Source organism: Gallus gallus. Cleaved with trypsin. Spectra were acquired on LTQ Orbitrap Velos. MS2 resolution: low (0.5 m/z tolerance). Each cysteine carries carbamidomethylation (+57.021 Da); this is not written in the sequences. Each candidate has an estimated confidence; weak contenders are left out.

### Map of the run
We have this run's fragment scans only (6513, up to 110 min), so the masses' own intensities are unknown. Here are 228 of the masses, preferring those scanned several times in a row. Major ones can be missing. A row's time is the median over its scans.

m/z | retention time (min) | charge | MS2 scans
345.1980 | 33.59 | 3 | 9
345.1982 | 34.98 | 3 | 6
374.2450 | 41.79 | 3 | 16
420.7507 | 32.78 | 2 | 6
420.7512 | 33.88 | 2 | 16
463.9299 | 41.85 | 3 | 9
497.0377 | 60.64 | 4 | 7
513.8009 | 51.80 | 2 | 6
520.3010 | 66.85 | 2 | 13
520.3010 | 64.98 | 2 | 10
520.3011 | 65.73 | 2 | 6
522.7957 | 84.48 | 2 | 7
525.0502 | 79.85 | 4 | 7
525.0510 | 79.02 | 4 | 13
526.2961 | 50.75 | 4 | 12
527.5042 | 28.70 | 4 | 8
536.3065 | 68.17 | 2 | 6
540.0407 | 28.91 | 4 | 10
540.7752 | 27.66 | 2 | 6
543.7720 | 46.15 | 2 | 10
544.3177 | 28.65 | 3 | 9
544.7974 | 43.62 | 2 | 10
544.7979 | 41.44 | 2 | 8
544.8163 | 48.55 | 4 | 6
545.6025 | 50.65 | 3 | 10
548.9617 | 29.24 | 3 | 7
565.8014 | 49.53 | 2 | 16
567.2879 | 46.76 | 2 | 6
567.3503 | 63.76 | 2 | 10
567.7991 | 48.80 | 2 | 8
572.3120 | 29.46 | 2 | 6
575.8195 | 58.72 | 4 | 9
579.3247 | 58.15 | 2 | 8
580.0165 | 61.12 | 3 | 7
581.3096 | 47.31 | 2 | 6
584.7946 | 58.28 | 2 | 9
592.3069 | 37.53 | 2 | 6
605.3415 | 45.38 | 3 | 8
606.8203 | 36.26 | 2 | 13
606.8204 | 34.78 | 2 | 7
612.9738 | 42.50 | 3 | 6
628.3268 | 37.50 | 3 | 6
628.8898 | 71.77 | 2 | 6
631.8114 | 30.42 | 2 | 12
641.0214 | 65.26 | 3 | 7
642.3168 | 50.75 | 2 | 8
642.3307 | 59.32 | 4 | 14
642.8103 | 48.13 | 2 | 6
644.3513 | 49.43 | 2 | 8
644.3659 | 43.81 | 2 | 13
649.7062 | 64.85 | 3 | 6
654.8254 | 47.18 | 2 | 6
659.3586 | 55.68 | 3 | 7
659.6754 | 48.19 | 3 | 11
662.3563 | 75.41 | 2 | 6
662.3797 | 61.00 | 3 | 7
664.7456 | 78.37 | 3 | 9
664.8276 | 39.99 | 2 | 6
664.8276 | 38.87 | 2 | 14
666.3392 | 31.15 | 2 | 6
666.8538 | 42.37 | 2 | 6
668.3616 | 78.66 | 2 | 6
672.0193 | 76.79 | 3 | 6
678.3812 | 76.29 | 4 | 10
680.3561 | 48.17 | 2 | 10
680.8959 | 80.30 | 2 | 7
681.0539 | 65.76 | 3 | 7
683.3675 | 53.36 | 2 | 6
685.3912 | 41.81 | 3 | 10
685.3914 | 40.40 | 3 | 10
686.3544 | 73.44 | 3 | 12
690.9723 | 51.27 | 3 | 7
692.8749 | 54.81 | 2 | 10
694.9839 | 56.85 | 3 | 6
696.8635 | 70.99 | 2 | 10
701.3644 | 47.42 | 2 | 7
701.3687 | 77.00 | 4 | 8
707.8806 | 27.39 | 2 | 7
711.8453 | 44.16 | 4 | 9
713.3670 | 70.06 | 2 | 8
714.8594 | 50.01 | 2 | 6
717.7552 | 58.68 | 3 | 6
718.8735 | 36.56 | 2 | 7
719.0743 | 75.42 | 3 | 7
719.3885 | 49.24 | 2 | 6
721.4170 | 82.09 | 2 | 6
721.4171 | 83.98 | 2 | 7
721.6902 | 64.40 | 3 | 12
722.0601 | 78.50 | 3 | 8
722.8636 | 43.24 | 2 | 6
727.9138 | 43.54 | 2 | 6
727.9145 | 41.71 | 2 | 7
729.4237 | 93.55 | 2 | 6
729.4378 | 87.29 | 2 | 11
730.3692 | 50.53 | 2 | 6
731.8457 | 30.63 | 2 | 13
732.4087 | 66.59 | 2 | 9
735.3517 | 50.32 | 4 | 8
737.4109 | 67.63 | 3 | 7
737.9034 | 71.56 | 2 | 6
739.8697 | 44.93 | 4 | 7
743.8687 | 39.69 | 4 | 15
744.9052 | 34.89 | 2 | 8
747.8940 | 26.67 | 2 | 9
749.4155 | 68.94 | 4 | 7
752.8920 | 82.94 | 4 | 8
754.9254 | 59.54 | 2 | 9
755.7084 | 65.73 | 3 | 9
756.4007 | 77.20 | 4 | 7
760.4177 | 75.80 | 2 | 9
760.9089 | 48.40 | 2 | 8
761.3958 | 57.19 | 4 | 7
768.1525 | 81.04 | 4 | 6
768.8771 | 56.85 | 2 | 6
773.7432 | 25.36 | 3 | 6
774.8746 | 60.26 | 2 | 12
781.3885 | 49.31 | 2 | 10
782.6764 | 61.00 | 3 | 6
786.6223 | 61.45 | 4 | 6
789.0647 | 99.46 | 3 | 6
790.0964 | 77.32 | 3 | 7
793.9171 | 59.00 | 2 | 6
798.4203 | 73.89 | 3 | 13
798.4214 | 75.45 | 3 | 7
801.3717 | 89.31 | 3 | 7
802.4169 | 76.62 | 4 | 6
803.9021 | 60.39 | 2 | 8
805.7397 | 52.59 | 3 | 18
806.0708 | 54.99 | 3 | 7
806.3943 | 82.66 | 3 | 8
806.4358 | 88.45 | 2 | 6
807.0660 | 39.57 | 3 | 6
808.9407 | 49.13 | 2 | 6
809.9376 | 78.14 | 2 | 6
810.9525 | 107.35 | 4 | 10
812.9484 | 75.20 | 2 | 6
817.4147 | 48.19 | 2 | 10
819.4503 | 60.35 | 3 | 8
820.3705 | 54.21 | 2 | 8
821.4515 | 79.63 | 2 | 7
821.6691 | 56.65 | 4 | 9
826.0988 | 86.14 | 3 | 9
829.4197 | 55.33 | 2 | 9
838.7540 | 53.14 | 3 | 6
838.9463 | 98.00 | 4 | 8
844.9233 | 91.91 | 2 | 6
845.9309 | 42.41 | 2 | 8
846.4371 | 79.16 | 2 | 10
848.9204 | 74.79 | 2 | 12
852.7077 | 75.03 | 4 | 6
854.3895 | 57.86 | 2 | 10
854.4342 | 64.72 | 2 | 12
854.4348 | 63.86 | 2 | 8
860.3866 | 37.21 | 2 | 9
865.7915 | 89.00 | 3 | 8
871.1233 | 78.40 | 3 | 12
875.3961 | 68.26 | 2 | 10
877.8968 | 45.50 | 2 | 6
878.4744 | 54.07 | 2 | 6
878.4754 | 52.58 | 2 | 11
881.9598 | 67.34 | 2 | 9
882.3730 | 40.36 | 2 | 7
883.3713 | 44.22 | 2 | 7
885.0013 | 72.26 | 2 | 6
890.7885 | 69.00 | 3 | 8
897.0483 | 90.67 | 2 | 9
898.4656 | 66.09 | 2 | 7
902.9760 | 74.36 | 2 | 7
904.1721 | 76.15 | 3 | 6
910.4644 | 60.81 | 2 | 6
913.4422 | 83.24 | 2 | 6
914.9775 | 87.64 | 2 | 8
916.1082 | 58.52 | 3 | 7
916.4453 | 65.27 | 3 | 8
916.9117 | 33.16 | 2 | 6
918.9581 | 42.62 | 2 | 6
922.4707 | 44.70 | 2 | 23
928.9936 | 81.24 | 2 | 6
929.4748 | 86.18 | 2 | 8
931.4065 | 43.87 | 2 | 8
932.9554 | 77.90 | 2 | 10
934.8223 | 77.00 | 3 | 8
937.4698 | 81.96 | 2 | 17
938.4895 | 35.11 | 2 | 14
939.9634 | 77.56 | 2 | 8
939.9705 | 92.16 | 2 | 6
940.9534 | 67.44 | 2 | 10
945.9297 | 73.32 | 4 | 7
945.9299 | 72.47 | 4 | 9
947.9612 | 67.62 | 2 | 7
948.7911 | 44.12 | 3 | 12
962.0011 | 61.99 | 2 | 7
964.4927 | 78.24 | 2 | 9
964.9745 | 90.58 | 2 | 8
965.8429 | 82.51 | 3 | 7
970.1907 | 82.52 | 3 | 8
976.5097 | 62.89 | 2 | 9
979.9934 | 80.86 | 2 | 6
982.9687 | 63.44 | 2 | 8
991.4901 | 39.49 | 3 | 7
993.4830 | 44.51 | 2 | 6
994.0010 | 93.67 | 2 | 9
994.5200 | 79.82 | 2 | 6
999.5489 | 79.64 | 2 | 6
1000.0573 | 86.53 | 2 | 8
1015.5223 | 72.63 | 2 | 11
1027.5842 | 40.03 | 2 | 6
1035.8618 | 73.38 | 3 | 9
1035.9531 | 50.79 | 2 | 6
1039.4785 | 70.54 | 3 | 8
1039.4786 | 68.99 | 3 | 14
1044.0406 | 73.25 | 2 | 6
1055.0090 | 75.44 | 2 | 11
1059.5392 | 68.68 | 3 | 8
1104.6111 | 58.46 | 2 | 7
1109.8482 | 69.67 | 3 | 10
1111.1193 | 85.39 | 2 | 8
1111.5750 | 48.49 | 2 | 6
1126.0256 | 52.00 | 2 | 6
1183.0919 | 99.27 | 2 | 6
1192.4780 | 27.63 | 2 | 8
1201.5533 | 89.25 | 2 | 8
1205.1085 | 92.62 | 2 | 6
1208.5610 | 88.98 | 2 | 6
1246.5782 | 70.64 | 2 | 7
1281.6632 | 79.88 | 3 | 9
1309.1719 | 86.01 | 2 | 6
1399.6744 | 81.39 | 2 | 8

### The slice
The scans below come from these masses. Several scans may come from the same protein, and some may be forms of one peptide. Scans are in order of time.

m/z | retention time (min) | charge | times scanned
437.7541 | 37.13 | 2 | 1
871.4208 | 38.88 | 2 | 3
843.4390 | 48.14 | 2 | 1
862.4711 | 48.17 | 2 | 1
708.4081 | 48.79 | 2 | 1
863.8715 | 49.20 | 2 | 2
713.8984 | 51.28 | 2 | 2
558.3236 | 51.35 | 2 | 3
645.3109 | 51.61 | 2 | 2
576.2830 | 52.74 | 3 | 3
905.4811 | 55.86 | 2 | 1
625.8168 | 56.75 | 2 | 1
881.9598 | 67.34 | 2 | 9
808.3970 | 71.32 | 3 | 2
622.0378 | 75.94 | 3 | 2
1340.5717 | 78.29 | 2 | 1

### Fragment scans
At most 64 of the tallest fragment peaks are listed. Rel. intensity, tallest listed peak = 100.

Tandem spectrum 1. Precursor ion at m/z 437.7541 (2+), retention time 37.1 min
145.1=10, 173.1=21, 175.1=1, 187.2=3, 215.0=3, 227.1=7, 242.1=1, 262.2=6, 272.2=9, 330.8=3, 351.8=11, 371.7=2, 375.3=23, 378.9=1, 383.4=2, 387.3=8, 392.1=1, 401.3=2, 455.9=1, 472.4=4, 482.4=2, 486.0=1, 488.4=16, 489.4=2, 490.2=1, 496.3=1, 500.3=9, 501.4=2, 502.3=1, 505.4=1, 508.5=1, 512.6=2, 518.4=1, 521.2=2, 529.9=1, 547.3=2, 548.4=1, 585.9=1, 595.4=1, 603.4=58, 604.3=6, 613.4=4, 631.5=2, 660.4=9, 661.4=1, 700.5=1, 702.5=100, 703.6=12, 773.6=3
Peptide call: TAVDIISR
Confidence: 0.99
Source protein: Glycerol-3-phosphate dehydrogenase (GPD2, F1NCA2)
Annotated peaks:
145.1=10 "a2", 173.1=21 "b2", 175.1=1 "?", 187.2=3 "?", 215.0=3 "?", 227.1=7 "?", 242.1=1 "?", 262.2=6 "y2", 272.2=9 "b3", 330.8=3 "?", 351.8=11 "y6++", 371.7=2 "?", 375.3=23 "y3", 378.9=1 "?", 383.4=2 "?", 387.3=8 "b4", 392.1=1 "?", 401.3=2 "?", 455.9=1 "?", 472.4=4 "a5", 482.4=2 "?", 486.0=1 "?", 488.4=16 "y4", 489.4=2 "y4 iso1", 490.2=1 "?", 496.3=1 "?", 500.3=9 "b5", 501.4=2 "b5 iso1", 502.3=1 "?", 505.4=1 "?", 508.5=1 "?", 512.6=2 "?", 518.4=1 "?", 521.2=2 "?", 529.9=1 "?", 547.3=2 "?", 548.4=1 "?", 585.9=1 "?", 595.4=1 "?", 603.4=58 "y5", 604.3=6 "y5 iso1", 613.4=4 "b6", 631.5=2 "?", 660.4=9 "?", 661.4=1 "?", 700.5=1 "?", 702.5=100 "y6", 703.6=12 "y6 iso1", 773.6=3 "y7"

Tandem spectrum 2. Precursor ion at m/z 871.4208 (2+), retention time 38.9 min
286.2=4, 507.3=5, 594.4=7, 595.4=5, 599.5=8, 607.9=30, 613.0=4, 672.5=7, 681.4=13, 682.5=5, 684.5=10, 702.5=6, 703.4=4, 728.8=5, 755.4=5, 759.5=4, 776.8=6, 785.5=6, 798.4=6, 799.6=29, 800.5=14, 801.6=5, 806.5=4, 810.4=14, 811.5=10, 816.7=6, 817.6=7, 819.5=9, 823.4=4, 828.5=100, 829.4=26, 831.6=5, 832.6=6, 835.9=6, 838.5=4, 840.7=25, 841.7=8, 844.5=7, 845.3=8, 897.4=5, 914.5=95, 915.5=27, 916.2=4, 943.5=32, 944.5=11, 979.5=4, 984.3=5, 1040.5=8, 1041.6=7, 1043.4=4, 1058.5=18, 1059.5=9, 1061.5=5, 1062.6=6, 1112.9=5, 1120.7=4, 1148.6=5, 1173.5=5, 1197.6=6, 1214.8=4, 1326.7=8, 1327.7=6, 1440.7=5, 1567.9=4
Peptide call: TALLERDDFSSGTSSR
Confidence: 0.99
Source protein: Glycerol-3-phosphate dehydrogenase (GPD2, F1NCA2)
Annotated peaks:
286.2=4 "b3", 507.3=5 "y5", 594.4=7 "y6", 595.4=5 "?", 599.5=8 "?", 607.9=30 "y11++", 613.0=4 "?", 672.5=7 "y12++", 681.4=13 "y7", 682.5=5 "y7 iso1", 684.5=10 "b6", 702.5=6 "?", 703.4=4 "?", 728.8=5 "?", 755.4=5 "?", 759.5=4 "?", 776.8=6 "?", 785.5=6 "y14++", 798.4=6 "?", 799.6=29 "b7", 800.5=14 "b7 iso1", 801.6=5 "?", 806.5=4 "?", 810.4=14 "?", 811.5=10 "?", 816.7=6 "?", 817.6=7 "?", 819.5=9 "?", 823.4=4 "?", 828.5=100 "y8", 829.4=26 "y8 iso1", 831.6=5 "?", 832.6=6 "?", 835.9=6 "?", 838.5=4 "?", 840.7=25 "?", 841.7=8 "?", 844.5=7 "?", 845.3=8 "?", 897.4=5 "b8-NH3", 914.5=95 "b8", 915.5=27 "b8 iso1", 916.2=4 "?", 943.5=32 "y9", 944.5=11 "y9 iso1", 979.5=4 "?", 984.3=5 "?", 1040.5=8 "y10-H2O", 1041.6=7 "?", 1043.4=4 "?", 1058.5=18 "y10", 1059.5=9 "y10 iso1", 1061.5=5 "b9", 1062.6=6 "?", 1112.9=5 "?", 1120.7=4 "a10", 1148.6=5 "b10", 1173.5=5 "?", 1197.6=6 "y11-NH3", 1214.8=4 "?", 1326.7=8 "y12-NH3", 1327.7=6 "y12-NH3 iso1", 1440.7=5 "?", 1567.9=4 "b15"

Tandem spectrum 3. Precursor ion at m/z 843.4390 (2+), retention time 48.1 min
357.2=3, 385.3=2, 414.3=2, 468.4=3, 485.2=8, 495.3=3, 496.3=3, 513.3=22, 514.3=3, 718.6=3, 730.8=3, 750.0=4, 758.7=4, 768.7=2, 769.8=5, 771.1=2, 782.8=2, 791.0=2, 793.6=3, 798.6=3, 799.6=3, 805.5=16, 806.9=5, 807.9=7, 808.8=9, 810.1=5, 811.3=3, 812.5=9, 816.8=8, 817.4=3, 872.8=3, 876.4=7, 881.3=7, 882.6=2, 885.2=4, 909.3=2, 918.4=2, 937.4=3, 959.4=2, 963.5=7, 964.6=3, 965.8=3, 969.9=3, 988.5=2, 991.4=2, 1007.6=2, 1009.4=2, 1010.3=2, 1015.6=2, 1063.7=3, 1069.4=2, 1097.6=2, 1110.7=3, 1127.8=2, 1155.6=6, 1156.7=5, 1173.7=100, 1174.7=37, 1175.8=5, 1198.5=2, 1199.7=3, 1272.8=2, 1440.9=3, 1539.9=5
Peptide call: GLQDVPLSASETQNVK
Confidence: 0.99
Source protein: Leucine-rich repeat and death domain-containing protein 1 (CYP51A1, A0A8V0XNM8)
Annotated peaks:
357.2=3 "?", 385.3=2 "?", 414.3=2 "b4", 468.4=3 "?", 485.2=8 "a5", 495.3=3 "b5-H2O", 496.3=3 "?", 513.3=22 "b5", 514.3=3 "b5 iso1", 718.6=3 "y6", 730.8=3 "?", 750.0=4 "?", 758.7=4 "?", 768.7=2 "?", 769.8=5 "?", 771.1=2 "?", 782.8=2 "?", 791.0=2 "?", 793.6=3 "b8-NH3", 798.6=3 "?", 799.6=3 "?", 805.5=16 "y7", 806.9=5 "?", 807.9=7 "?", 808.8=9 "?", 810.1=5 "?", 811.3=3 "?", 812.5=9 "?", 816.8=8 "?", 817.4=3 "?", 872.8=3 "?", 876.4=7 "y8", 881.3=7 "?", 882.6=2 "?", 885.2=4 "?", 909.3=2 "?", 918.4=2 "?", 937.4=3 "?", 959.4=2 "?", 963.5=7 "y9", 964.6=3 "y9 iso1", 965.8=3 "?", 969.9=3 "?", 988.5=2 "?", 991.4=2 "?", 1007.6=2 "?", 1009.4=2 "?", 1010.3=2 "?", 1015.6=2 "?", 1063.7=3 "?", 1069.4=2 "?", 1097.6=2 "b11", 1110.7=3 "?", 1127.8=2 "?", 1155.6=6 "y11-H2O", 1156.7=5 "?", 1173.7=100 "y11", 1174.7=37 "y11 iso1", 1175.8=5 "?", 1198.5=2 "b12", 1199.7=3 "?", 1272.8=2 "y12", 1440.9=3 "b14", 1539.9=5 "b15"

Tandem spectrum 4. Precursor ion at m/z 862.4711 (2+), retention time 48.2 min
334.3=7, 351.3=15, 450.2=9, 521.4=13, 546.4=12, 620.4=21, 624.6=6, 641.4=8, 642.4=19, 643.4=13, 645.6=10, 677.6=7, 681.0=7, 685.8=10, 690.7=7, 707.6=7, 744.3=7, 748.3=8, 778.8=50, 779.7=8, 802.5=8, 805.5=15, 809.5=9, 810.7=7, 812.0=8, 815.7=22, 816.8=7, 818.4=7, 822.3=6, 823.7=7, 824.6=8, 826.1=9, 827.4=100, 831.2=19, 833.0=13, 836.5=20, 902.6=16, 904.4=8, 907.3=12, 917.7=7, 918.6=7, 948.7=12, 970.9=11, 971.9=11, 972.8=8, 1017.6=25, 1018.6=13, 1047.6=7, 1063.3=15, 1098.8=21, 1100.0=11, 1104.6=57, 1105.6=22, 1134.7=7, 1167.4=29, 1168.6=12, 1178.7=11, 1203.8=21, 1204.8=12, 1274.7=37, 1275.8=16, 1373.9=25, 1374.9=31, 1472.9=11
Peptide call: NHVVAVSDSGLVTIAGGK
Confidence: 0.99
Source protein: Glycerol-3-phosphate dehydrogenase (GPD2, F1NCA2)
Annotated peaks:
334.3=7 "b3-NH3", 351.3=15 "b3", 450.2=9 "b4", 521.4=13 "b5", 546.4=12 "y6", 620.4=21 "b6", 624.6=6 "?", 641.4=8 "?", 642.4=19 "?", 643.4=13 "?", 645.6=10 "y7", 677.6=7 "?", 681.0=7 "?", 685.8=10 "?", 690.7=7 "?", 707.6=7 "b7", 744.3=7 "?", 748.3=8 "?", 778.8=50 "?", 779.7=8 "?", 802.5=8 "?", 805.5=15 "b8-NH3 or y17++", 809.5=9 "?", 810.7=7 "?", 812.0=8 "?", 815.7=22 "y9", 816.8=7 "y9 iso1", 818.4=7 "?", 822.3=6 "?", 823.7=7 "?", 824.6=8 "?", 826.1=9 "?", 827.4=100 "?", 831.2=19 "?", 833.0=13 "?", 836.5=20 "?", 902.6=16 "y10", 904.4=8 "?", 907.3=12 "?", 917.7=7 "?", 918.6=7 "?", 948.7=12 "?", 970.9=11 "?", 971.9=11 "?", 972.8=8 "?", 1017.6=25 "y11", 1018.6=13 "y11 iso1", 1047.6=7 "?", 1063.3=15 "?", 1098.8=21 "?", 1100.0=11 "?", 1104.6=57 "y12", 1105.6=22 "y12 iso1", 1134.7=7 "?", 1167.4=29 "?", 1168.6=12 "?", 1178.7=11 "b12", 1203.8=21 "y13", 1204.8=12 "y13 iso1", 1274.7=37 "y14", 1275.8=16 "y14 iso1", 1373.9=25 "y15", 1374.9=31 "b14-H2O", 1472.9=11 "y16"

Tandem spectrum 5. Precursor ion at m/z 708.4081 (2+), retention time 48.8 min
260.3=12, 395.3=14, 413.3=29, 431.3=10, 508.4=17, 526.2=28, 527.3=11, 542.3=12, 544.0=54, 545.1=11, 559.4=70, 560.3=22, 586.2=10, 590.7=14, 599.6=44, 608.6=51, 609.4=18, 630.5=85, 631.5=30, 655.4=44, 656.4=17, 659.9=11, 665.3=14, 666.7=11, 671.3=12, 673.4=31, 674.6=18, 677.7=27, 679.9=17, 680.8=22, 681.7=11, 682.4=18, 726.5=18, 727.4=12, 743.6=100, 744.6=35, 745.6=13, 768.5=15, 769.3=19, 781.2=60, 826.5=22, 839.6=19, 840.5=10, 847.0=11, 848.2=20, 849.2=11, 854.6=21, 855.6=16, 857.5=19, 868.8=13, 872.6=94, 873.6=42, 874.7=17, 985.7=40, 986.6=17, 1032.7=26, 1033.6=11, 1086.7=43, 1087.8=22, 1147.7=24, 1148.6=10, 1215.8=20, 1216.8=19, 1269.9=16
Peptide call: SLETLELAGNKLK
Confidence: 0.99
Source protein: Leucine-rich repeat and death domain-containing protein 1 (CYP51A1, A0A8V0XNM8)
Annotated peaks:
260.3=12 "y2", 395.3=14 "?", 413.3=29 "b4-H2O", 431.3=10 "b4", 508.4=17 "?", 526.2=28 "?", 527.3=11 "?", 542.3=12 "y5-NH3", 544.0=54 "y10++", 545.1=11 "?", 559.4=70 "y5", 560.3=22 "y5 iso1", 586.2=10 "?", 590.7=14 "?", 599.6=44 "?", 608.6=51 "y11++", 609.4=18 "?", 630.5=85 "y6", 631.5=30 "y6 iso1", 655.4=44 "b6-H2O", 656.4=17 "b6-H2O iso1", 659.9=11 "?", 665.3=14 "?", 666.7=11 "?", 671.3=12 "?", 673.4=31 "b6", 674.6=18 "?", 677.7=27 "?", 679.9=17 "?", 680.8=22 "?", 681.7=11 "?", 682.4=18 "?", 726.5=18 "y7-NH3", 727.4=12 "?", 743.6=100 "y7", 744.6=35 "y7 iso1", 745.6=13 "?", 768.5=15 "b7-H2O", 769.3=19 "?", 781.2=60 "?", 826.5=22 "?", 839.6=19 "?", 840.5=10 "?", 847.0=11 "?", 848.2=20 "?", 849.2=11 "?", 854.6=21 "?", 855.6=16 "?", 857.5=19 "b8", 868.8=13 "?", 872.6=94 "y8", 873.6=42 "y8 iso1", 874.7=17 "?", 985.7=40 "y9", 986.6=17 "y9 iso1", 1032.7=26 "?", 1033.6=11 "?", 1086.7=43 "y10", 1087.8=22 "y10 iso1", 1147.7=24 "?", 1148.6=10 "?", 1215.8=20 "y11", 1216.8=19 "?", 1269.9=16 "b12"

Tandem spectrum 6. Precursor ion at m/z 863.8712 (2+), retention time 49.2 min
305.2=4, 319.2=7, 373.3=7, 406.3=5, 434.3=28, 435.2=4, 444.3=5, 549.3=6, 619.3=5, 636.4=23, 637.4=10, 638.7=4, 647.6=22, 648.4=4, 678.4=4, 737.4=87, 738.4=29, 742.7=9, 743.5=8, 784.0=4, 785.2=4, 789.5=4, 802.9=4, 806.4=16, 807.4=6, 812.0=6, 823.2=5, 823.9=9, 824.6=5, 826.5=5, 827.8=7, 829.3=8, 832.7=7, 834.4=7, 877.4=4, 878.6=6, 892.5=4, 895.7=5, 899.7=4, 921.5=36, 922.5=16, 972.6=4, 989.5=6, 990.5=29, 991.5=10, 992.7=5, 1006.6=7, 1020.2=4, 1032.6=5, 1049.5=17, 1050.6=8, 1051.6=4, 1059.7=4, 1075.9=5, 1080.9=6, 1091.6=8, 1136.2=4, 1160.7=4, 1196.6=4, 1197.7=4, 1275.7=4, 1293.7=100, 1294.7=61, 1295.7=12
Peptide call: CSGEPFQAITSDDSGR
Confidence: 0.99
Source protein: Hemopexin (A0A8V0X997)
Annotated peaks:
305.2=4 "b3", 319.2=7 "y3", 373.3=7 "?", 406.3=5 "?", 434.3=28 "b4 or y4", 435.2=4 "?", 444.3=5 "?", 549.3=6 "y5", 619.3=5 "y6-NH3", 636.4=23 "y6", 637.4=10 "y6 iso1", 638.7=4 "?", 647.6=22 "y12++", 648.4=4 "?", 678.4=4 "b6", 737.4=87 "y7", 738.4=29 "y7 iso1", 742.7=9 "?", 743.5=8 "?", 784.0=4 "y15++", 785.2=4 "?", 789.5=4 "b7-NH3", 802.9=4 "?", 806.4=16 "b7", 807.4=6 "b7 iso1", 812.0=6 "?", 823.2=5 "?", 823.9=9 "?", 824.6=5 "?", 826.5=5 "?", 827.8=7 "?", 829.3=8 "?", 832.7=7 "?", 834.4=7 "?", 877.4=4 "b8", 878.6=6 "?", 892.5=4 "?", 895.7=5 "?", 899.7=4 "?", 921.5=36 "y9", 922.5=16 "y9 iso1", 972.6=4 "b9-H2O", 989.5=6 "?", 990.5=29 "b9", 991.5=10 "b9 iso1", 992.7=5 "?", 1006.6=7 "?", 1020.2=4 "?", 1032.6=5 "y10-NH3", 1049.5=17 "y10", 1050.6=8 "y10 iso1", 1051.6=4 "?", 1059.7=4 "?", 1075.9=5 "?", 1080.9=6 "?", 1091.6=8 "b10", 1136.2=4 "?", 1160.7=4 "?", 1196.6=4 "y11", 1197.7=4 "?", 1275.7=4 "?", 1293.7=100 "y12", 1294.7=61 "y12 iso1", 1295.7=12 "?"

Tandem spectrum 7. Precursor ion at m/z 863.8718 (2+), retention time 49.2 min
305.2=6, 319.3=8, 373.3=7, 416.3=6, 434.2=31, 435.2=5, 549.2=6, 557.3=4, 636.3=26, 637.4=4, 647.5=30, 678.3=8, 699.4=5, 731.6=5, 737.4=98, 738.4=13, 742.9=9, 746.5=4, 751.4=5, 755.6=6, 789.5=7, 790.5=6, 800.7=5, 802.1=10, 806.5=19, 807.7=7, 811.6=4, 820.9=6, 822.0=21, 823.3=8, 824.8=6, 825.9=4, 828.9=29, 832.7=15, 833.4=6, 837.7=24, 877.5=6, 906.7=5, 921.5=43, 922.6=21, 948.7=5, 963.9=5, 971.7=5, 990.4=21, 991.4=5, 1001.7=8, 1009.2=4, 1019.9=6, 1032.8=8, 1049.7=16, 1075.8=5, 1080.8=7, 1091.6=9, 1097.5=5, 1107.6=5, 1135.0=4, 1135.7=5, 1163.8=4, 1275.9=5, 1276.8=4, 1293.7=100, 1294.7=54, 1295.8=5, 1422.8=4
The same precursor as scan 6 and at about the same time. Shared peaks include scan 6's y3, y5, y6, y7, y9, y10, y12 and y12++.
Peptide call: CSGEPFQAITSDDSGR
Confidence: 0.99
Source protein: Hemopexin (A0A8V0X997)
Annotated peaks:
305.2=6 "b3", 319.3=8 "y3", 373.3=7 "?", 416.3=6 "?", 434.2=31 "b4 or y4", 435.2=5 "?", 549.2=6 "y5", 557.3=4 "?", 636.3=26 "y6", 637.4=4 "y6 iso1", 647.5=30 "y12++", 678.3=8 "b6", 699.4=5 "?", 731.6=5 "?", 737.4=98 "y7", 738.4=13 "y7 iso1", 742.9=9 "?", 746.5=4 "?", 751.4=5 "?", 755.6=6 "?", 789.5=7 "b7-NH3", 790.5=6 "?", 800.7=5 "?", 802.1=10 "?", 806.5=19 "b7", 807.7=7 "b7 iso1", 811.6=4 "?", 820.9=6 "?", 822.0=21 "?", 823.3=8 "?", 824.8=6 "?", 825.9=4 "?", 828.9=29 "?", 832.7=15 "?", 833.4=6 "y8-NH3", 837.7=24 "?", 877.5=6 "b8", 906.7=5 "?", 921.5=43 "y9", 922.6=21 "y9 iso1", 948.7=5 "?", 963.9=5 "?", 971.7=5 "?", 990.4=21 "b9", 991.4=5 "b9 iso1", 1001.7=8 "?", 1009.2=4 "?", 1019.9=6 "?", 1032.8=8 "?", 1049.7=16 "y10", 1075.8=5 "?", 1080.8=7 "?", 1091.6=9 "b10", 1097.5=5 "?", 1107.6=5 "?", 1135.0=4 "?", 1135.7=5 "?", 1163.8=4 "?", 1275.9=5 "?", 1276.8=4 "?", 1293.7=100 "y12", 1294.7=54 "y12 iso1", 1295.8=5 "?", 1422.8=4 "y13"

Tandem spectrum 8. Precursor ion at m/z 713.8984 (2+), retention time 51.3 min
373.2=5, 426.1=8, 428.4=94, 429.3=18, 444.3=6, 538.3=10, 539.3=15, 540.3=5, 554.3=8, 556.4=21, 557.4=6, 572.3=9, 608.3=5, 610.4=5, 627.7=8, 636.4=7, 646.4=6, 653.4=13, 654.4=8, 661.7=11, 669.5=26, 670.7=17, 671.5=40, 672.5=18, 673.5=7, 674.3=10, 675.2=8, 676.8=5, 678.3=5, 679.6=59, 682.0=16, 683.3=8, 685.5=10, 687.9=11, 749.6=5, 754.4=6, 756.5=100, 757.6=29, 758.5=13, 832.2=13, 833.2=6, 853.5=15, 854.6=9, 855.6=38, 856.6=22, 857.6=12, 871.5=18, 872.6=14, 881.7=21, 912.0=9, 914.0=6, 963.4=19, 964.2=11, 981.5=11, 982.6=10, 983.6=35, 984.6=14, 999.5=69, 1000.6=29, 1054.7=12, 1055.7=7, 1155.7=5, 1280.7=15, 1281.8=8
Peptide call: GDVTAQVSLQPALK
Confidence: 0.99
Source protein: Superoxide dismutase (SOD2, A0A8V0XLB9)
Annotated peaks:
373.2=5 "b4", 426.1=8 "?", 428.4=94 "y4", 429.3=18 "y4 iso1", 444.3=6 "b5", 538.3=10 "y5-H2O", 539.3=15 "?", 540.3=5 "?", 554.3=8 "b6-H2O", 556.4=21 "y5", 557.4=6 "y5 iso1", 572.3=9 "b6", 608.3=5 "?", 610.4=5 "?", 627.7=8 "?", 636.4=7 "?", 646.4=6 "?", 653.4=13 "b7-H2O", 654.4=8 "?", 661.7=11 "?", 669.5=26 "y6", 670.7=17 "?", 671.5=40 "b7", 672.5=18 "b7 iso1", 673.5=7 "?", 674.3=10 "?", 675.2=8 "?", 676.8=5 "?", 678.3=5 "?", 679.6=59 "?", 682.0=16 "?", 683.3=8 "?", 685.5=10 "y13++", 687.9=11 "?", 749.6=5 "?", 754.4=6 "?", 756.5=100 "y7", 757.6=29 "y7 iso1", 758.5=13 "?", 832.2=13 "?", 833.2=6 "?", 853.5=15 "b9-H2O", 854.6=9 "b9-H2O iso1", 855.6=38 "y8", 856.6=22 "y8 iso1", 857.6=12 "?", 871.5=18 "b9", 872.6=14 "?", 881.7=21 "?", 912.0=9 "?", 914.0=6 "?", 963.4=19 "?", 964.2=11 "?", 981.5=11 "b10-H2O", 982.6=10 "?", 983.6=35 "y9", 984.6=14 "y9 iso1", 999.5=69 "b10", 1000.6=29 "b10 iso1", 1054.7=12 "y10", 1055.7=7 "y10 iso1", 1155.7=5 "y11", 1280.7=15 "b13", 1281.8=8 "b13 iso1"

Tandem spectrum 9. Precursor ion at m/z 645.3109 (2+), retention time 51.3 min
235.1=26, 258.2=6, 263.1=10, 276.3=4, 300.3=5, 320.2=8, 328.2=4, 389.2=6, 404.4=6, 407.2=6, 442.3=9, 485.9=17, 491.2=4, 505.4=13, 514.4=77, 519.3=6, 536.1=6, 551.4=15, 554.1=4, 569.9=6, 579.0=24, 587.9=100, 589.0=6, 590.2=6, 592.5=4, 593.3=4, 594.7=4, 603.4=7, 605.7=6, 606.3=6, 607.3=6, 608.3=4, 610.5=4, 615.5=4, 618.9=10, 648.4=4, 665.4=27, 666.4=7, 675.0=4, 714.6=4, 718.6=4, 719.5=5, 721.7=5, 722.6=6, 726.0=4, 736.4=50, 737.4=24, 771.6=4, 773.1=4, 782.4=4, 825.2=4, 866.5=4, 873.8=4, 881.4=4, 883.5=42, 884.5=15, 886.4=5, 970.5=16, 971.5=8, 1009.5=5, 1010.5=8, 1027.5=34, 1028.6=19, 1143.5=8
Peptide call: DFGSFANFKEK
Confidence: 0.99
Source protein: Superoxide dismutase (SOD2, A0A8V0XLB9)
Annotated peaks:
235.1=26 "a2", 258.2=6 "y2-H2O", 263.1=10 "b2", 276.3=4 "y2", 300.3=5 "?", 320.2=8 "b3", 328.2=4 "?", 389.2=6 "b4-H2O", 404.4=6 "y3", 407.2=6 "b4", 442.3=9 "y7++", 485.9=17 "y8++", 491.2=4 "?", 505.4=13 "y9-H2O++", 514.4=77 "y9++", 519.3=6 "?", 536.1=6 "?", 551.4=15 "y4", 554.1=4 "b5", 569.9=6 "?", 579.0=24 "y10-H2O++", 587.9=100 "y10++", 589.0=6 "?", 590.2=6 "?", 592.5=4 "?", 593.3=4 "?", 594.7=4 "?", 603.4=7 "?", 605.7=6 "?", 606.3=6 "?", 607.3=6 "b6-H2O", 608.3=4 "?", 610.5=4 "?", 615.5=4 "?", 618.9=10 "?", 648.4=4 "y5-NH3", 665.4=27 "y5", 666.4=7 "y5 iso1", 675.0=4 "?", 714.6=4 "?", 718.6=4 "?", 719.5=5 "y6-NH3", 721.7=5 "?", 722.6=6 "?", 726.0=4 "?", 736.4=50 "y6", 737.4=24 "y6 iso1", 771.6=4 "?", 773.1=4 "?", 782.4=4 "?", 825.2=4 "?", 866.5=4 "y7-NH3", 873.8=4 "?", 881.4=4 "?", 883.5=42 "y7", 884.5=15 "y7 iso1", 886.4=5 "b8", 970.5=16 "y8", 971.5=8 "y8 iso1", 1009.5=5 "y9-H2O", 1010.5=8 "y9-NH3", 1027.5=34 "y9", 1028.6=19 "y9 iso1", 1143.5=8 "b10"

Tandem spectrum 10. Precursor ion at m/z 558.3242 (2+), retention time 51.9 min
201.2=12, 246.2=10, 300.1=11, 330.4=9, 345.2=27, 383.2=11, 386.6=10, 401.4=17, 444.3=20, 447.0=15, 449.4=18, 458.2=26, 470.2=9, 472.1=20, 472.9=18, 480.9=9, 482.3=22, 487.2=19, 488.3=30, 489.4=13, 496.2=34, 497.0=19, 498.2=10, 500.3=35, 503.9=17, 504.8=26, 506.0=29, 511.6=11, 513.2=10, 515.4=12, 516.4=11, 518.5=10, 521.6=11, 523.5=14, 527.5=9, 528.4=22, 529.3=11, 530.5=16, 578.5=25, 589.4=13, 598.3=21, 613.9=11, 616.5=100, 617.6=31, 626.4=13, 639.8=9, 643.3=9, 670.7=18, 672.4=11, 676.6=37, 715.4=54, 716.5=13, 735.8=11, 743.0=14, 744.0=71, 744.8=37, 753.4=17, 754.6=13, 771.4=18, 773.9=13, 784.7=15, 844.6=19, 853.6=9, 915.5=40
Peptide call: SLAEVATVVAR
Confidence: 0.99
Source protein: Nicastrin (NCSTN, A0A8V1A555)
Annotated peaks:
201.2=12 "b2", 246.2=10 "y2", 300.1=11 "?", 330.4=9 "?", 345.2=27 "y3", 383.2=11 "b4-H2O", 386.6=10 "?", 401.4=17 "?", 444.3=20 "y4", 447.0=15 "?", 449.4=18 "?", 458.2=26 "y9++", 470.2=9 "?", 472.1=20 "?", 472.9=18 "?", 480.9=9 "?", 482.3=22 "b5-H2O", 487.2=19 "?", 488.3=30 "?", 489.4=13 "?", 496.2=34 "?", 497.0=19 "?", 498.2=10 "?", 500.3=35 "b5", 503.9=17 "?", 504.8=26 "?", 506.0=29 "?", 511.6=11 "?", 513.2=10 "?", 515.4=12 "?", 516.4=11 "?", 518.5=10 "?", 521.6=11 "?", 523.5=14 "?", 527.5=9 "?", 528.4=22 "?", 529.3=11 "?", 530.5=16 "?", 578.5=25 "?", 589.4=13 "?", 598.3=21 "?", 613.9=11 "?", 616.5=100 "y6", 617.6=31 "y6 iso1", 626.4=13 "?", 639.8=9 "?", 643.3=9 "?", 670.7=18 "?", 672.4=11 "b7", 676.6=37 "?", 715.4=54 "y7", 716.5=13 "y7 iso1", 735.8=11 "?", 743.0=14 "?", 744.0=71 "?", 744.8=37 "?", 753.4=17 "b8-H2O", 754.6=13 "?", 771.4=18 "b8", 773.9=13 "?", 784.7=15 "?", 844.6=19 "?", 853.6=9 "?", 915.5=40 "y9"

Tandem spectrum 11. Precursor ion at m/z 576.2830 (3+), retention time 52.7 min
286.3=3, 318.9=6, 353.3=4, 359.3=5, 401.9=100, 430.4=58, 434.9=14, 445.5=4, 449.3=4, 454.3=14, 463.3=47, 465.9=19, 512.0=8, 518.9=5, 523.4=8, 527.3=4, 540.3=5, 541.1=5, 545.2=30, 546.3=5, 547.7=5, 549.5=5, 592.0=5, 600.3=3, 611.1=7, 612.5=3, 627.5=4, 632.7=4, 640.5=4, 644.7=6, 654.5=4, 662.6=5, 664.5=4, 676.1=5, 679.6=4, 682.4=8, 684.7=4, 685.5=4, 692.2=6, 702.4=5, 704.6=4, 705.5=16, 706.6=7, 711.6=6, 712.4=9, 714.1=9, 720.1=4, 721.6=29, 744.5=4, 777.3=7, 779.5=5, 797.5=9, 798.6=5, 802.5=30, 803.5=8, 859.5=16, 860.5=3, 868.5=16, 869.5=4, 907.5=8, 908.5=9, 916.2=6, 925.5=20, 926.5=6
Peptide call: ERPWLDAGPCDAALR
Confidence: 0.99
Source protein: Hemopexin (A0A8V0X997)
Annotated peaks:
286.3=3 "b2", 318.9=6 "?", 353.3=4 "?", 359.3=5 "y3", 401.9=100 "y7++", 430.4=58 "y4", 434.9=14 "b7++", 445.5=4 "?", 449.3=4 "?", 454.3=14 "b8-H2O++", 463.3=47 "b8++", 465.9=19 "y9++", 512.0=8 "b9++", 518.9=5 "?", 523.4=8 "y10++", 527.3=4 "?", 540.3=5 "?", 541.1=5 "?", 545.2=30 "y5", 546.3=5 "y5 iso1", 547.7=5 "?", 549.5=5 "?", 592.0=5 "?", 600.3=3 "?", 611.1=7 "?", 612.5=3 "?", 627.5=4 "?", 632.7=4 "?", 640.5=4 "?", 644.7=6 "?", 654.5=4 "?", 662.6=5 "?", 664.5=4 "?", 676.1=5 "?", 679.6=4 "?", 682.4=8 "b5", 684.7=4 "?", 685.5=4 "?", 692.2=6 "?", 702.4=5 "?", 704.6=4 "?", 705.5=16 "y6", 706.6=7 "y6 iso1", 711.6=6 "?", 712.4=9 "?", 714.1=9 "?", 720.1=4 "?", 721.6=29 "y13++", 744.5=4 "?", 777.3=7 "?", 779.5=5 "b6-H2O", 797.5=9 "b6", 798.6=5 "b6 iso1", 802.5=30 "y7", 803.5=8 "y7 iso1", 859.5=16 "y8", 860.5=3 "y8 iso1", 868.5=16 "b7", 869.5=4 "b7 iso1", 907.5=8 "b8-H2O", 908.5=9 "?", 916.2=6 "?", 925.5=20 "b8", 926.5=6 "b8 iso1"

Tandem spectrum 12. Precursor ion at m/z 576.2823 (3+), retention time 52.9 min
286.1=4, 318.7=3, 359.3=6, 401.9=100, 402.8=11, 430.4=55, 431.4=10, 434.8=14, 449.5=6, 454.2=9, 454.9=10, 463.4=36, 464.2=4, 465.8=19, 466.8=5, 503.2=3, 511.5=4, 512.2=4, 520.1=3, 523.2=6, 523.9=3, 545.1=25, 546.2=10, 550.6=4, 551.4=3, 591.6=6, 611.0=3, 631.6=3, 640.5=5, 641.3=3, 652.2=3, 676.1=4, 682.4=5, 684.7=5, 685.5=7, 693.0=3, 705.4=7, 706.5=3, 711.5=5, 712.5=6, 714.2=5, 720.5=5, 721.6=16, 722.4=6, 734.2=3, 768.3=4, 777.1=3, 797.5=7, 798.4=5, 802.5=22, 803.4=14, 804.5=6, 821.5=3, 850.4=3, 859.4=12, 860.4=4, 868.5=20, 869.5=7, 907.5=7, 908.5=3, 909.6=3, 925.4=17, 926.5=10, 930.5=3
Same precursor as scan 11 and at about the same time. Recurring here: that scan's y3, y4, y6, y7, y7++, y8, y9++ and y13++.
Peptide call: ERPWLDAGPCDAALR
Confidence: 0.99
Source protein: Hemopexin (A0A8V0X997)
Annotated peaks:
286.1=4 "b2", 318.7=3 "?", 359.3=6 "y3", 401.9=100 "y7++", 402.8=11 "?", 430.4=55 "y4", 431.4=10 "y4 iso1", 434.8=14 "b7++", 449.5=6 "?", 454.2=9 "b8-H2O++", 454.9=10 "?", 463.4=36 "b8++", 464.2=4 "?", 465.8=19 "y9++", 466.8=5 "?", 503.2=3 "?", 511.5=4 "?", 512.2=4 "?", 520.1=3 "?", 523.2=6 "?", 523.9=3 "?", 545.1=25 "?", 546.2=10 "?", 550.6=4 "?", 551.4=3 "?", 591.6=6 "?", 611.0=3 "?", 631.6=3 "?", 640.5=5 "?", 641.3=3 "?", 652.2=3 "?", 676.1=4 "?", 682.4=5 "b5", 684.7=5 "?", 685.5=7 "?", 693.0=3 "?", 705.4=7 "y6", 706.5=3 "y6 iso1", 711.5=5 "?", 712.5=6 "?", 714.2=5 "?", 720.5=5 "?", 721.6=16 "y13++", 722.4=6 "?", 734.2=3 "?", 768.3=4 "?", 777.1=3 "?", 797.5=7 "b6", 798.4=5 "b6 iso1", 802.5=22 "y7", 803.4=14 "y7 iso1", 804.5=6 "?", 821.5=3 "?", 850.4=3 "b7-H2O", 859.4=12 "y8", 860.4=4 "y8 iso1", 868.5=20 "b7", 869.5=7 "b7 iso1", 907.5=7 "?", 908.5=3 "?", 909.6=3 "?", 925.4=17 "b8", 926.5=10 "b8 iso1", 930.5=3 "y9"

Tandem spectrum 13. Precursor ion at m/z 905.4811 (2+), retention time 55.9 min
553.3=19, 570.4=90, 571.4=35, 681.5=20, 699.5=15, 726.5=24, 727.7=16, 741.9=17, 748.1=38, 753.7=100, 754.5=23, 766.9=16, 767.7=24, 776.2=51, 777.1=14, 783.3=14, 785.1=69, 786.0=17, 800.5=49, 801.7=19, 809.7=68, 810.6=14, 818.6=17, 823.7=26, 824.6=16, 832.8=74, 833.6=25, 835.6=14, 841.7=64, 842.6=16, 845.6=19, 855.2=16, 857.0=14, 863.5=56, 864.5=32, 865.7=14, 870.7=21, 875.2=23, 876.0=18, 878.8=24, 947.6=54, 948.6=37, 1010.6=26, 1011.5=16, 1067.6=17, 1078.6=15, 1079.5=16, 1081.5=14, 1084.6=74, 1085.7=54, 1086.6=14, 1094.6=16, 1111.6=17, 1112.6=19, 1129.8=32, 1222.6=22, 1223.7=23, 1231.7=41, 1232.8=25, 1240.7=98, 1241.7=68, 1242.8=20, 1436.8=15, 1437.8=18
Peptide call: KLSSYFHFTEPVNLK
Confidence: 0.99
Source protein: Radial spoke head protein 9 homolog (RSPH9, A0A8V0ZAM7)
Annotated peaks:
553.3=19 "?", 570.4=90 "y5", 571.4=35 "y5 iso1", 681.5=20 "y6-H2O", 699.5=15 "y6", 726.5=24 "b6", 727.7=16 "?", 741.9=17 "?", 748.1=38 "?", 753.7=100 "?", 754.5=23 "?", 766.9=16 "?", 767.7=24 "?", 776.2=51 "b13++ or y13-H2O++", 777.1=14 "?", 783.3=14 "?", 785.1=69 "y13++", 786.0=17 "?", 800.5=49 "y7", 801.7=19 "y7 iso1", 809.7=68 "?", 810.6=14 "?", 818.6=17 "?", 823.7=26 "?", 824.6=16 "?", 832.8=74 "?", 833.6=25 "?", 835.6=14 "?", 841.7=64 "y14++", 842.6=16 "?", 845.6=19 "b7-H2O", 855.2=16 "?", 857.0=14 "?", 863.5=56 "b7", 864.5=32 "b7 iso1", 865.7=14 "?", 870.7=21 "?", 875.2=23 "?", 876.0=18 "?", 878.8=24 "?", 947.6=54 "y8", 948.6=37 "y8 iso1", 1010.6=26 "b8", 1011.5=16 "b8 iso1", 1067.6=17 "y9-NH3", 1078.6=15 "?", 1079.5=16 "?", 1081.5=14 "?", 1084.6=74 "y9", 1085.7=54 "y9 iso1", 1086.6=14 "?", 1094.6=16 "b9-NH3", 1111.6=17 "b9", 1112.6=19 "?", 1129.8=32 "?", 1222.6=22 "b10-H2O", 1223.7=23 "b10-NH3", 1231.7=41 "y10", 1232.8=25 "y10 iso1", 1240.7=98 "b10", 1241.7=68 "b10 iso1", 1242.8=20 "?", 1436.8=15 "b12", 1437.8=18 "?"

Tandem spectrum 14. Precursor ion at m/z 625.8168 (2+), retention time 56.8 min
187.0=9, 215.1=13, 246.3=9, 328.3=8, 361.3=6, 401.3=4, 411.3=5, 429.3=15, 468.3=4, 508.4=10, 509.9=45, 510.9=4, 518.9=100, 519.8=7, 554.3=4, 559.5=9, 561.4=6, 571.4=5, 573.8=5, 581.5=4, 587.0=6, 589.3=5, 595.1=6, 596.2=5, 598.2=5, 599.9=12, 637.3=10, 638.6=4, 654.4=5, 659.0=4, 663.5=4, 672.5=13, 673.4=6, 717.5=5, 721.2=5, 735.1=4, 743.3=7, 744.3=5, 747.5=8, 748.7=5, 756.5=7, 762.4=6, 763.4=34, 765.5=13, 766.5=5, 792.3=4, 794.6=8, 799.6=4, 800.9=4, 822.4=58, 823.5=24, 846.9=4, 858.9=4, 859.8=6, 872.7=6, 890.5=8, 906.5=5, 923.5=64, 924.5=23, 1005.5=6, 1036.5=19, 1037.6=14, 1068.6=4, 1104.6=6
Peptide call: DVLTGQEFDVK
Confidence: 0.99
Source protein: Glycerol-3-phosphate dehydrogenase (GPD2, F1NCA2)
Annotated peaks:
187.0=9 "a2", 215.1=13 "b2", 246.3=9 "y2", 328.3=8 "b3", 361.3=6 "y3", 401.3=4 "a4", 411.3=5 "b4-H2O", 429.3=15 "b4", 468.3=4 "b5-H2O", 508.4=10 "y4", 509.9=45 "y9-H2O++", 510.9=4 "?", 518.9=100 "y9++", 519.8=7 "?", 554.3=4 "?", 559.5=9 "y10-H2O++", 561.4=6 "?", 571.4=5 "?", 573.8=5 "?", 581.5=4 "?", 587.0=6 "?", 589.3=5 "?", 595.1=6 "?", 596.2=5 "?", 598.2=5 "?", 599.9=12 "?", 637.3=10 "y5", 638.6=4 "?", 654.4=5 "?", 659.0=4 "?", 663.5=4 "?", 672.5=13 "?", 673.4=6 "?", 717.5=5 "?", 721.2=5 "?", 735.1=4 "?", 743.3=7 "b7", 744.3=5 "?", 747.5=8 "?", 748.7=5 "?", 756.5=7 "?", 762.4=6 "?", 763.4=34 "?", 765.5=13 "y6", 766.5=5 "y6 iso1", 792.3=4 "?", 794.6=8 "?", 799.6=4 "?", 800.9=4 "?", 822.4=58 "y7", 823.5=24 "y7 iso1", 846.9=4 "?", 858.9=4 "?", 859.8=6 "?", 872.7=6 "?", 890.5=8 "b8", 906.5=5 "y8-NH3", 923.5=64 "y8", 924.5=23 "y8 iso1", 1005.5=6 "b9", 1036.5=19 "y9", 1037.6=14 "y9 iso1", 1068.6=4 "?", 1104.6=6 "b10"

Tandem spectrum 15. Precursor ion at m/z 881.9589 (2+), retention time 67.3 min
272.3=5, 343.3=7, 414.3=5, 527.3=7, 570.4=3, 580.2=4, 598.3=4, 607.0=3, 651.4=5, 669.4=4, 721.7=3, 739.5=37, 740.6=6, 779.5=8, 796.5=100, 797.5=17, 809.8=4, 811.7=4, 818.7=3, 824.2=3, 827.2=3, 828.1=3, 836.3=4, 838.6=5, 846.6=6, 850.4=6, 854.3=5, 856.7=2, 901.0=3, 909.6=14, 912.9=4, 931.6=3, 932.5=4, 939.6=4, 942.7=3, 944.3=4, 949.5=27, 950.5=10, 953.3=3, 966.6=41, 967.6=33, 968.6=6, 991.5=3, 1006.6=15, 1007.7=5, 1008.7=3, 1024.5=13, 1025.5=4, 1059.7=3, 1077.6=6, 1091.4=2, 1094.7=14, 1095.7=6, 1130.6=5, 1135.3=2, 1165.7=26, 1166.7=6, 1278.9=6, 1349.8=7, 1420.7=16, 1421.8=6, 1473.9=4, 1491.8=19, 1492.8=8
Peptide call: GTYYIAQGLGPDLAAPR
Confidence: 0.99
Source protein: Radial spoke head protein 9 homolog (RSPH9, A0A8V0ZAM7)
Annotated peaks:
272.3=5 "y2", 343.3=7 "y3", 414.3=5 "y4", 527.3=7 "y5", 570.4=3 "a5", 580.2=4 "?", 598.3=4 "b5", 607.0=3 "?", 651.4=5 "b6-H2O", 669.4=4 "b6", 721.7=3 "?", 739.5=37 "y7", 740.6=6 "y7 iso1", 779.5=8 "?", 796.5=100 "y8", 797.5=17 "?", 809.8=4 "?", 811.7=4 "?", 818.7=3 "?", 824.2=3 "?", 827.2=3 "?", 828.1=3 "?", 836.3=4 "?", 838.6=5 "?", 846.6=6 "?", 850.4=6 "?", 854.3=5 "?", 856.7=2 "?", 901.0=3 "?", 909.6=14 "y9", 912.9=4 "?", 931.6=3 "?", 932.5=4 "?", 939.6=4 "a9", 942.7=3 "?", 944.3=4 "?", 949.5=27 "b9-H2O", 950.5=10 "?", 953.3=3 "?", 966.6=41 "y10", 967.6=33 "?", 968.6=6 "?", 991.5=3 "?", 1006.6=15 "b10-H2O", 1007.7=5 "?", 1008.7=3 "?", 1024.5=13 "b10", 1025.5=4 "b10 iso1", 1059.7=3 "?", 1077.6=6 "y11-NH3", 1091.4=2 "?", 1094.7=14 "y11", 1095.7=6 "y11 iso1", 1130.6=5 "?", 1135.3=2 "?", 1165.7=26 "y12", 1166.7=6 "y12 iso1", 1278.9=6 "y13", 1349.8=7 "b13", 1420.7=16 "b14", 1421.8=6 "b14 iso1", 1473.9=4 "b15-H2O", 1491.8=19 "b15", 1492.8=8 "b15 iso1"

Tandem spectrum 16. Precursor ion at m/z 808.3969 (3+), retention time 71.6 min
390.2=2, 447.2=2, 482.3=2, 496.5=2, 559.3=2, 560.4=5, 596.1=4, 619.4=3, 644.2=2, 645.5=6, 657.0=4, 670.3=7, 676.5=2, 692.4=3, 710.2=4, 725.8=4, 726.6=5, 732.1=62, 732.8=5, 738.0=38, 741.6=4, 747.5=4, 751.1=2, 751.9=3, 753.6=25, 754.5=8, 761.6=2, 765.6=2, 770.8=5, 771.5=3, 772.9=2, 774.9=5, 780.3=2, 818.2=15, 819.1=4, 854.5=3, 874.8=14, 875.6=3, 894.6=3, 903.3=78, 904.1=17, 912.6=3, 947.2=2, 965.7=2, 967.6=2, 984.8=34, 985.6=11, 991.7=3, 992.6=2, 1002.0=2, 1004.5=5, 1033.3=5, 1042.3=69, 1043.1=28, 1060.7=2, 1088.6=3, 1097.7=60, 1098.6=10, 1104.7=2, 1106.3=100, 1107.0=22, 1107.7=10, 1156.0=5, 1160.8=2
Peptide call: LVQDYGLESEVAQHLASTYGDK
Confidence: 0.99
Source protein: Glycerol-3-phosphate dehydrogenase (GPD2, F1NCA2)
Annotated peaks:
390.2=2 "?", 447.2=2 "?", 482.3=2 "y4", 496.5=2 "?", 559.3=2 "?", 560.4=5 "?", 596.1=4 "?", 619.4=3 "b5", 644.2=2 "?", 645.5=6 "y12++", 657.0=4 "?", 670.3=7 "y6", 676.5=2 "b6", 692.4=3 "?", 710.2=4 "?", 725.8=4 "?", 726.6=5 "?", 732.1=62 "?", 732.8=5 "?", 738.0=38 "y20+++", 741.6=4 "?", 747.5=4 "?", 751.1=2 "?", 751.9=3 "?", 753.6=25 "y14++", 754.5=8 "?", 761.6=2 "?", 765.6=2 "?", 770.8=5 "?", 771.5=3 "?", 772.9=2 "?", 774.9=5 "?", 780.3=2 "?", 818.2=15 "y15++", 819.1=4 "?", 854.5=3 "y8", 874.8=14 "y16++", 875.6=3 "?", 894.6=3 "?", 903.3=78 "y17++", 904.1=17 "?", 912.6=3 "?", 947.2=2 "?", 965.7=2 "?", 967.6=2 "?", 984.8=34 "y18++", 985.6=11 "?", 991.7=3 "?", 992.6=2 "?", 1002.0=2 "?", 1004.5=5 "?", 1033.3=5 "?", 1042.3=69 "y19++", 1043.1=28 "?", 1060.7=2 "?", 1088.6=3 "?", 1097.7=60 "?", 1098.6=10 "?", 1104.7=2 "?", 1106.3=100 "y20++", 1107.0=22 "?", 1107.7=10 "?", 1156.0=5 "?", 1160.8=2 "?"

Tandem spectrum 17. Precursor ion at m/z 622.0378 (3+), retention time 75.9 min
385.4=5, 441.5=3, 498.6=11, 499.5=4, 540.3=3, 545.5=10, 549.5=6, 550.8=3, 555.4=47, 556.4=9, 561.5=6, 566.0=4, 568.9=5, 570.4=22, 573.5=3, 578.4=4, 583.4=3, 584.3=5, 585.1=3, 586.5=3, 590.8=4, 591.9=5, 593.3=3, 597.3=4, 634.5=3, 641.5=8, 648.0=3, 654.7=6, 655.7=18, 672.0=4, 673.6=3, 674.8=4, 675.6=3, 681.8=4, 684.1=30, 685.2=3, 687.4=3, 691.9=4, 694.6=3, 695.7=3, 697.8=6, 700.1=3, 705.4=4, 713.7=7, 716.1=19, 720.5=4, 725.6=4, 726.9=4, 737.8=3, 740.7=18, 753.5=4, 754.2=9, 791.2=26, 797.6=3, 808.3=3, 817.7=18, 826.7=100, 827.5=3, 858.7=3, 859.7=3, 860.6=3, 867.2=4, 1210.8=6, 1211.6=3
Peptide call: LVATIEQIDRAVGIIPR
Confidence: 0.99
Source protein: Radial spoke head protein 9 homolog (RSPH9, A0A8V0ZAM7)
Annotated peaks:
385.4=5 "?", 441.5=3 "y8++", 498.6=11 "y4 or b5", 499.5=4 "?", 540.3=3 "?", 545.5=10 "y15-H2O+++", 549.5=6 "?", 550.8=3 "?", 555.4=47 "y5 or y10++", 556.4=9 "?", 561.5=6 "?", 566.0=4 "?", 568.9=5 "?", 570.4=22 "b10++", 573.5=3 "?", 578.4=4 "?", 583.4=3 "?", 584.3=5 "?", 585.1=3 "?", 586.5=3 "?", 590.8=4 "?", 591.9=5 "?", 593.3=3 "?", 597.3=4 "?", 634.5=3 "?", 641.5=8 "?", 648.0=3 "?", 654.7=6 "y6", 655.7=18 "b12++", 672.0=4 "?", 673.6=3 "?", 674.8=4 "?", 675.6=3 "?", 681.8=4 "?", 684.1=30 "y12++ or b13++", 685.2=3 "?", 687.4=3 "?", 691.9=4 "?", 694.6=3 "?", 695.7=3 "?", 697.8=6 "?", 700.1=3 "?", 705.4=4 "?", 713.7=7 "?", 716.1=19 "?", 720.5=4 "?", 725.6=4 "y7", 726.9=4 "?", 737.8=3 "?", 740.7=18 "y13++ or b14++", 753.5=4 "?", 754.2=9 "?", 791.2=26 "y14++", 797.6=3 "?", 808.3=3 "?", 817.7=18 "y15-H2O++", 826.7=100 "y15++", 827.5=3 "?", 858.7=3 "?", 859.7=3 "?", 860.6=3 "?", 867.2=4 "?", 1210.8=6 "b11", 1211.6=3 "b11 iso1"

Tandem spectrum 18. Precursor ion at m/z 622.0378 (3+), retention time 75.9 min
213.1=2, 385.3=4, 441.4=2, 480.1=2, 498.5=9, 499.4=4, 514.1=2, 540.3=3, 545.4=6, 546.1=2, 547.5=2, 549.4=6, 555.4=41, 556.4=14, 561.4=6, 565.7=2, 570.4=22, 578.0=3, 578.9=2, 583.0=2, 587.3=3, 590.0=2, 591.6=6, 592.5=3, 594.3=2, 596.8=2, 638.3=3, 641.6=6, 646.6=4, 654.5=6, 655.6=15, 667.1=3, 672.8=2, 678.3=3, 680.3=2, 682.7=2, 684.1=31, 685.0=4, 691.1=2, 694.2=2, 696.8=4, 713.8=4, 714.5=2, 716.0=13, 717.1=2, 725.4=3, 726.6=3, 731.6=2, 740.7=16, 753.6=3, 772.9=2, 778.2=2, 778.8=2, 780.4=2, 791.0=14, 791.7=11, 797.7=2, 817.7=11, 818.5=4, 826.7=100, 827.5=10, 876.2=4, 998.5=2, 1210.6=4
The same precursor as scan 17 and at about the same time. Recurring here: that scan's b10++, b11, b12++, y6, y7, y8++, y14++ and y15++.
Peptide call: LVATIEQIDRAVGIIPR
Confidence: 0.99
Source protein: Radial spoke head protein 9 homolog (RSPH9, A0A8V0ZAM7)
Annotated peaks:
213.1=2 "b2", 385.3=4 "?", 441.4=2 "y8++", 480.1=2 "?", 498.5=9 "y4 or b5", 499.4=4 "?", 514.1=2 "?", 540.3=3 "?", 545.4=6 "?", 546.1=2 "?", 547.5=2 "?", 549.4=6 "?", 555.4=41 "y5 or y10++", 556.4=14 "?", 561.4=6 "?", 565.7=2 "?", 570.4=22 "b10++", 578.0=3 "?", 578.9=2 "?", 583.0=2 "?", 587.3=3 "?", 590.0=2 "?", 591.6=6 "?", 592.5=3 "?", 594.3=2 "?", 596.8=2 "?", 638.3=3 "?", 641.6=6 "?", 646.6=4 "?", 654.5=6 "y6", 655.6=15 "b12++", 667.1=3 "?", 672.8=2 "?", 678.3=3 "?", 680.3=2 "?", 682.7=2 "?", 684.1=31 "y12++ or b13++", 685.0=4 "?", 691.1=2 "?", 694.2=2 "?", 696.8=4 "?", 713.8=4 "?", 714.5=2 "?", 716.0=13 "?", 717.1=2 "?", 725.4=3 "y7", 726.6=3 "?", 731.6=2 "?", 740.7=16 "y13++ or b14++", 753.6=3 "?", 772.9=2 "?", 778.2=2 "?", 778.8=2 "?", 780.4=2 "?", 791.0=14 "y14++", 791.7=11 "?", 797.7=2 "?", 817.7=11 "y15-H2O++", 818.5=4 "?", 826.7=100 "y15++", 827.5=10 "?", 876.2=4 "y16++", 998.5=2 "?", 1210.6=4 "b11"

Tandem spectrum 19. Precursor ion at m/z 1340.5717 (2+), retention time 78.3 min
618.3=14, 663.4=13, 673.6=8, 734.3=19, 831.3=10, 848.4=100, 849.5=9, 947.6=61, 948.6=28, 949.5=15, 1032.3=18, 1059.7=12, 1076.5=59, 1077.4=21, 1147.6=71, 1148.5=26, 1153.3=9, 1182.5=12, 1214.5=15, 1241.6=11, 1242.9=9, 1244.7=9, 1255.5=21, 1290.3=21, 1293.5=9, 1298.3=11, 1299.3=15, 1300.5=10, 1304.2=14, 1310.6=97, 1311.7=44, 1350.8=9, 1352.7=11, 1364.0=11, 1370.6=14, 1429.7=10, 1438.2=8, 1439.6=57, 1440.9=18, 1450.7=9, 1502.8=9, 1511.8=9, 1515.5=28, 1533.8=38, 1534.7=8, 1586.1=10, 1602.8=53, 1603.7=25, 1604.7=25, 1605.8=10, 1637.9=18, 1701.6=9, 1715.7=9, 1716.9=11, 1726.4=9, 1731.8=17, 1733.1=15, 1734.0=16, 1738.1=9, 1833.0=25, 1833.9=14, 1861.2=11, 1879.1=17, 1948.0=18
Peptide call: GLFQGDPSFEYEYAEVNAEDDER
Confidence: 0.99
Source protein: Radial spoke head protein 9 homolog (RSPH9, A0A8V0ZAM7)
Annotated peaks:
618.3=14 "b6", 663.4=13 "y5", 673.6=8 "?", 734.3=19 "y6", 831.3=10 "y7-NH3", 848.4=100 "y7", 849.5=9 "y7 iso1", 947.6=61 "y8", 948.6=28 "y8 iso1", 949.5=15 "?", 1032.3=18 "y17++", 1059.7=12 "?", 1076.5=59 "y9", 1077.4=21 "y9 iso1", 1147.6=71 "y10", 1148.5=26 "y10 iso1", 1153.3=9 "?", 1182.5=12 "?", 1214.5=15 "?", 1241.6=11 "b11", 1242.9=9 "?", 1244.7=9 "?", 1255.5=21 "?", 1290.3=21 "?", 1293.5=9 "y11-NH3", 1298.3=11 "?", 1299.3=15 "?", 1300.5=10 "?", 1304.2=14 "?", 1310.6=97 "y11", 1311.7=44 "y11 iso1", 1350.8=9 "?", 1352.7=11 "b12-H2O", 1364.0=11 "?", 1370.6=14 "b12", 1429.7=10 "?", 1438.2=8 "?", 1439.6=57 "y12", 1440.9=18 "?", 1450.7=9 "?", 1502.8=9 "?", 1511.8=9 "?", 1515.5=28 "?", 1533.8=38 "b13", 1534.7=8 "b13 iso1", 1586.1=10 "?", 1602.8=53 "y13", 1603.7=25 "y13 iso1", 1604.7=25 "?", 1605.8=10 "?", 1637.9=18 "?", 1701.6=9 "?", 1715.7=9 "?", 1716.9=11 "b15-NH3", 1726.4=9 "?", 1731.8=17 "y14", 1733.1=15 "?", 1734.0=16 "?", 1738.1=9 "?", 1833.0=25 "b16", 1833.9=14 "b16 iso1", 1861.2=11 "?", 1879.1=17 "y15", 1948.0=18 "?"

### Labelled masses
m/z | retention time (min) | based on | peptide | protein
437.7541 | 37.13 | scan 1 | TAVDIISR | GPD2
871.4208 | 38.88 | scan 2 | TALLERDDFSSGTSSR | GPD2
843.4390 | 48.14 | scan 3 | GLQDVPLSASETQNVK | CYP51A1
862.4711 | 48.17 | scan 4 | NHVVAVSDSGLVTIAGGK | GPD2
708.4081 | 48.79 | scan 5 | SLETLELAGNKLK | CYP51A1
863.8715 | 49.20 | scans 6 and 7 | CSGEPFQAITSDDSGR | Hemopexin (A0A8V0X997)
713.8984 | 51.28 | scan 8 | GDVTAQVSLQPALK | SOD2
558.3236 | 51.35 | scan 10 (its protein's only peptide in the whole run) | SLAEVATVVAR | NCSTN (rests on one peptide)
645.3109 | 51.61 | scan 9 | DFGSFANFKEK | SOD2
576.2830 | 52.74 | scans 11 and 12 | ERPWLDAGPCDAALR | Hemopexin (A0A8V0X997)
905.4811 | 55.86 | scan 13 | KLSSYFHFTEPVNLK | RSPH9
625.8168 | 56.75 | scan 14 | DVLTGQEFDVK | GPD2
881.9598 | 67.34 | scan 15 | GTYYIAQGLGPDLAAPR | RSPH9
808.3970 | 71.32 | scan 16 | LVQDYGLESEVAQHLASTYGDK | GPD2
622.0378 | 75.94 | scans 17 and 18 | LVATIEQIDRAVGIIPR | RSPH9
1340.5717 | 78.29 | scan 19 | GLFQGDPSFEYEYAEVNAEDDER | RSPH9

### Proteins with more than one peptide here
- Scans 1, 2, 4, 14 and 16: 5 peptides of Glycerol-3-phosphate dehydrogenase (GPD2, F1NCA2). These scans cover residues 95-110, 272-282, 419-436, 483-504 and 547-554 of its 727 residues.
- Scans 3 and 5: 2 peptides of Leucine-rich repeat and death domain-containing protein 1 (CYP51A1, A0A8V0XNM8). These scans cover residues 137-152 and 239-251 of its 840 residues.
- Scans 6, 7, 11 and 12: 2 peptides of Hemopexin (A0A8V0X997). These scans cover residues 197-211 and 268-283 of its 456 residues.
- Scans 8 and 9: 2 peptides of Superoxide dismutase (SOD2, A0A8V0XLB9). These scans cover residues 78-91 and 125-135 of its 223 residues.
- Scans 13, 15, 17, 18 and 19: 4 peptides of Radial spoke head protein 9 homolog (RSPH9, A0A8V0ZAM7). These scans cover residues 55-71, 101-123, 139-155 and 182-196 of its 355 residues.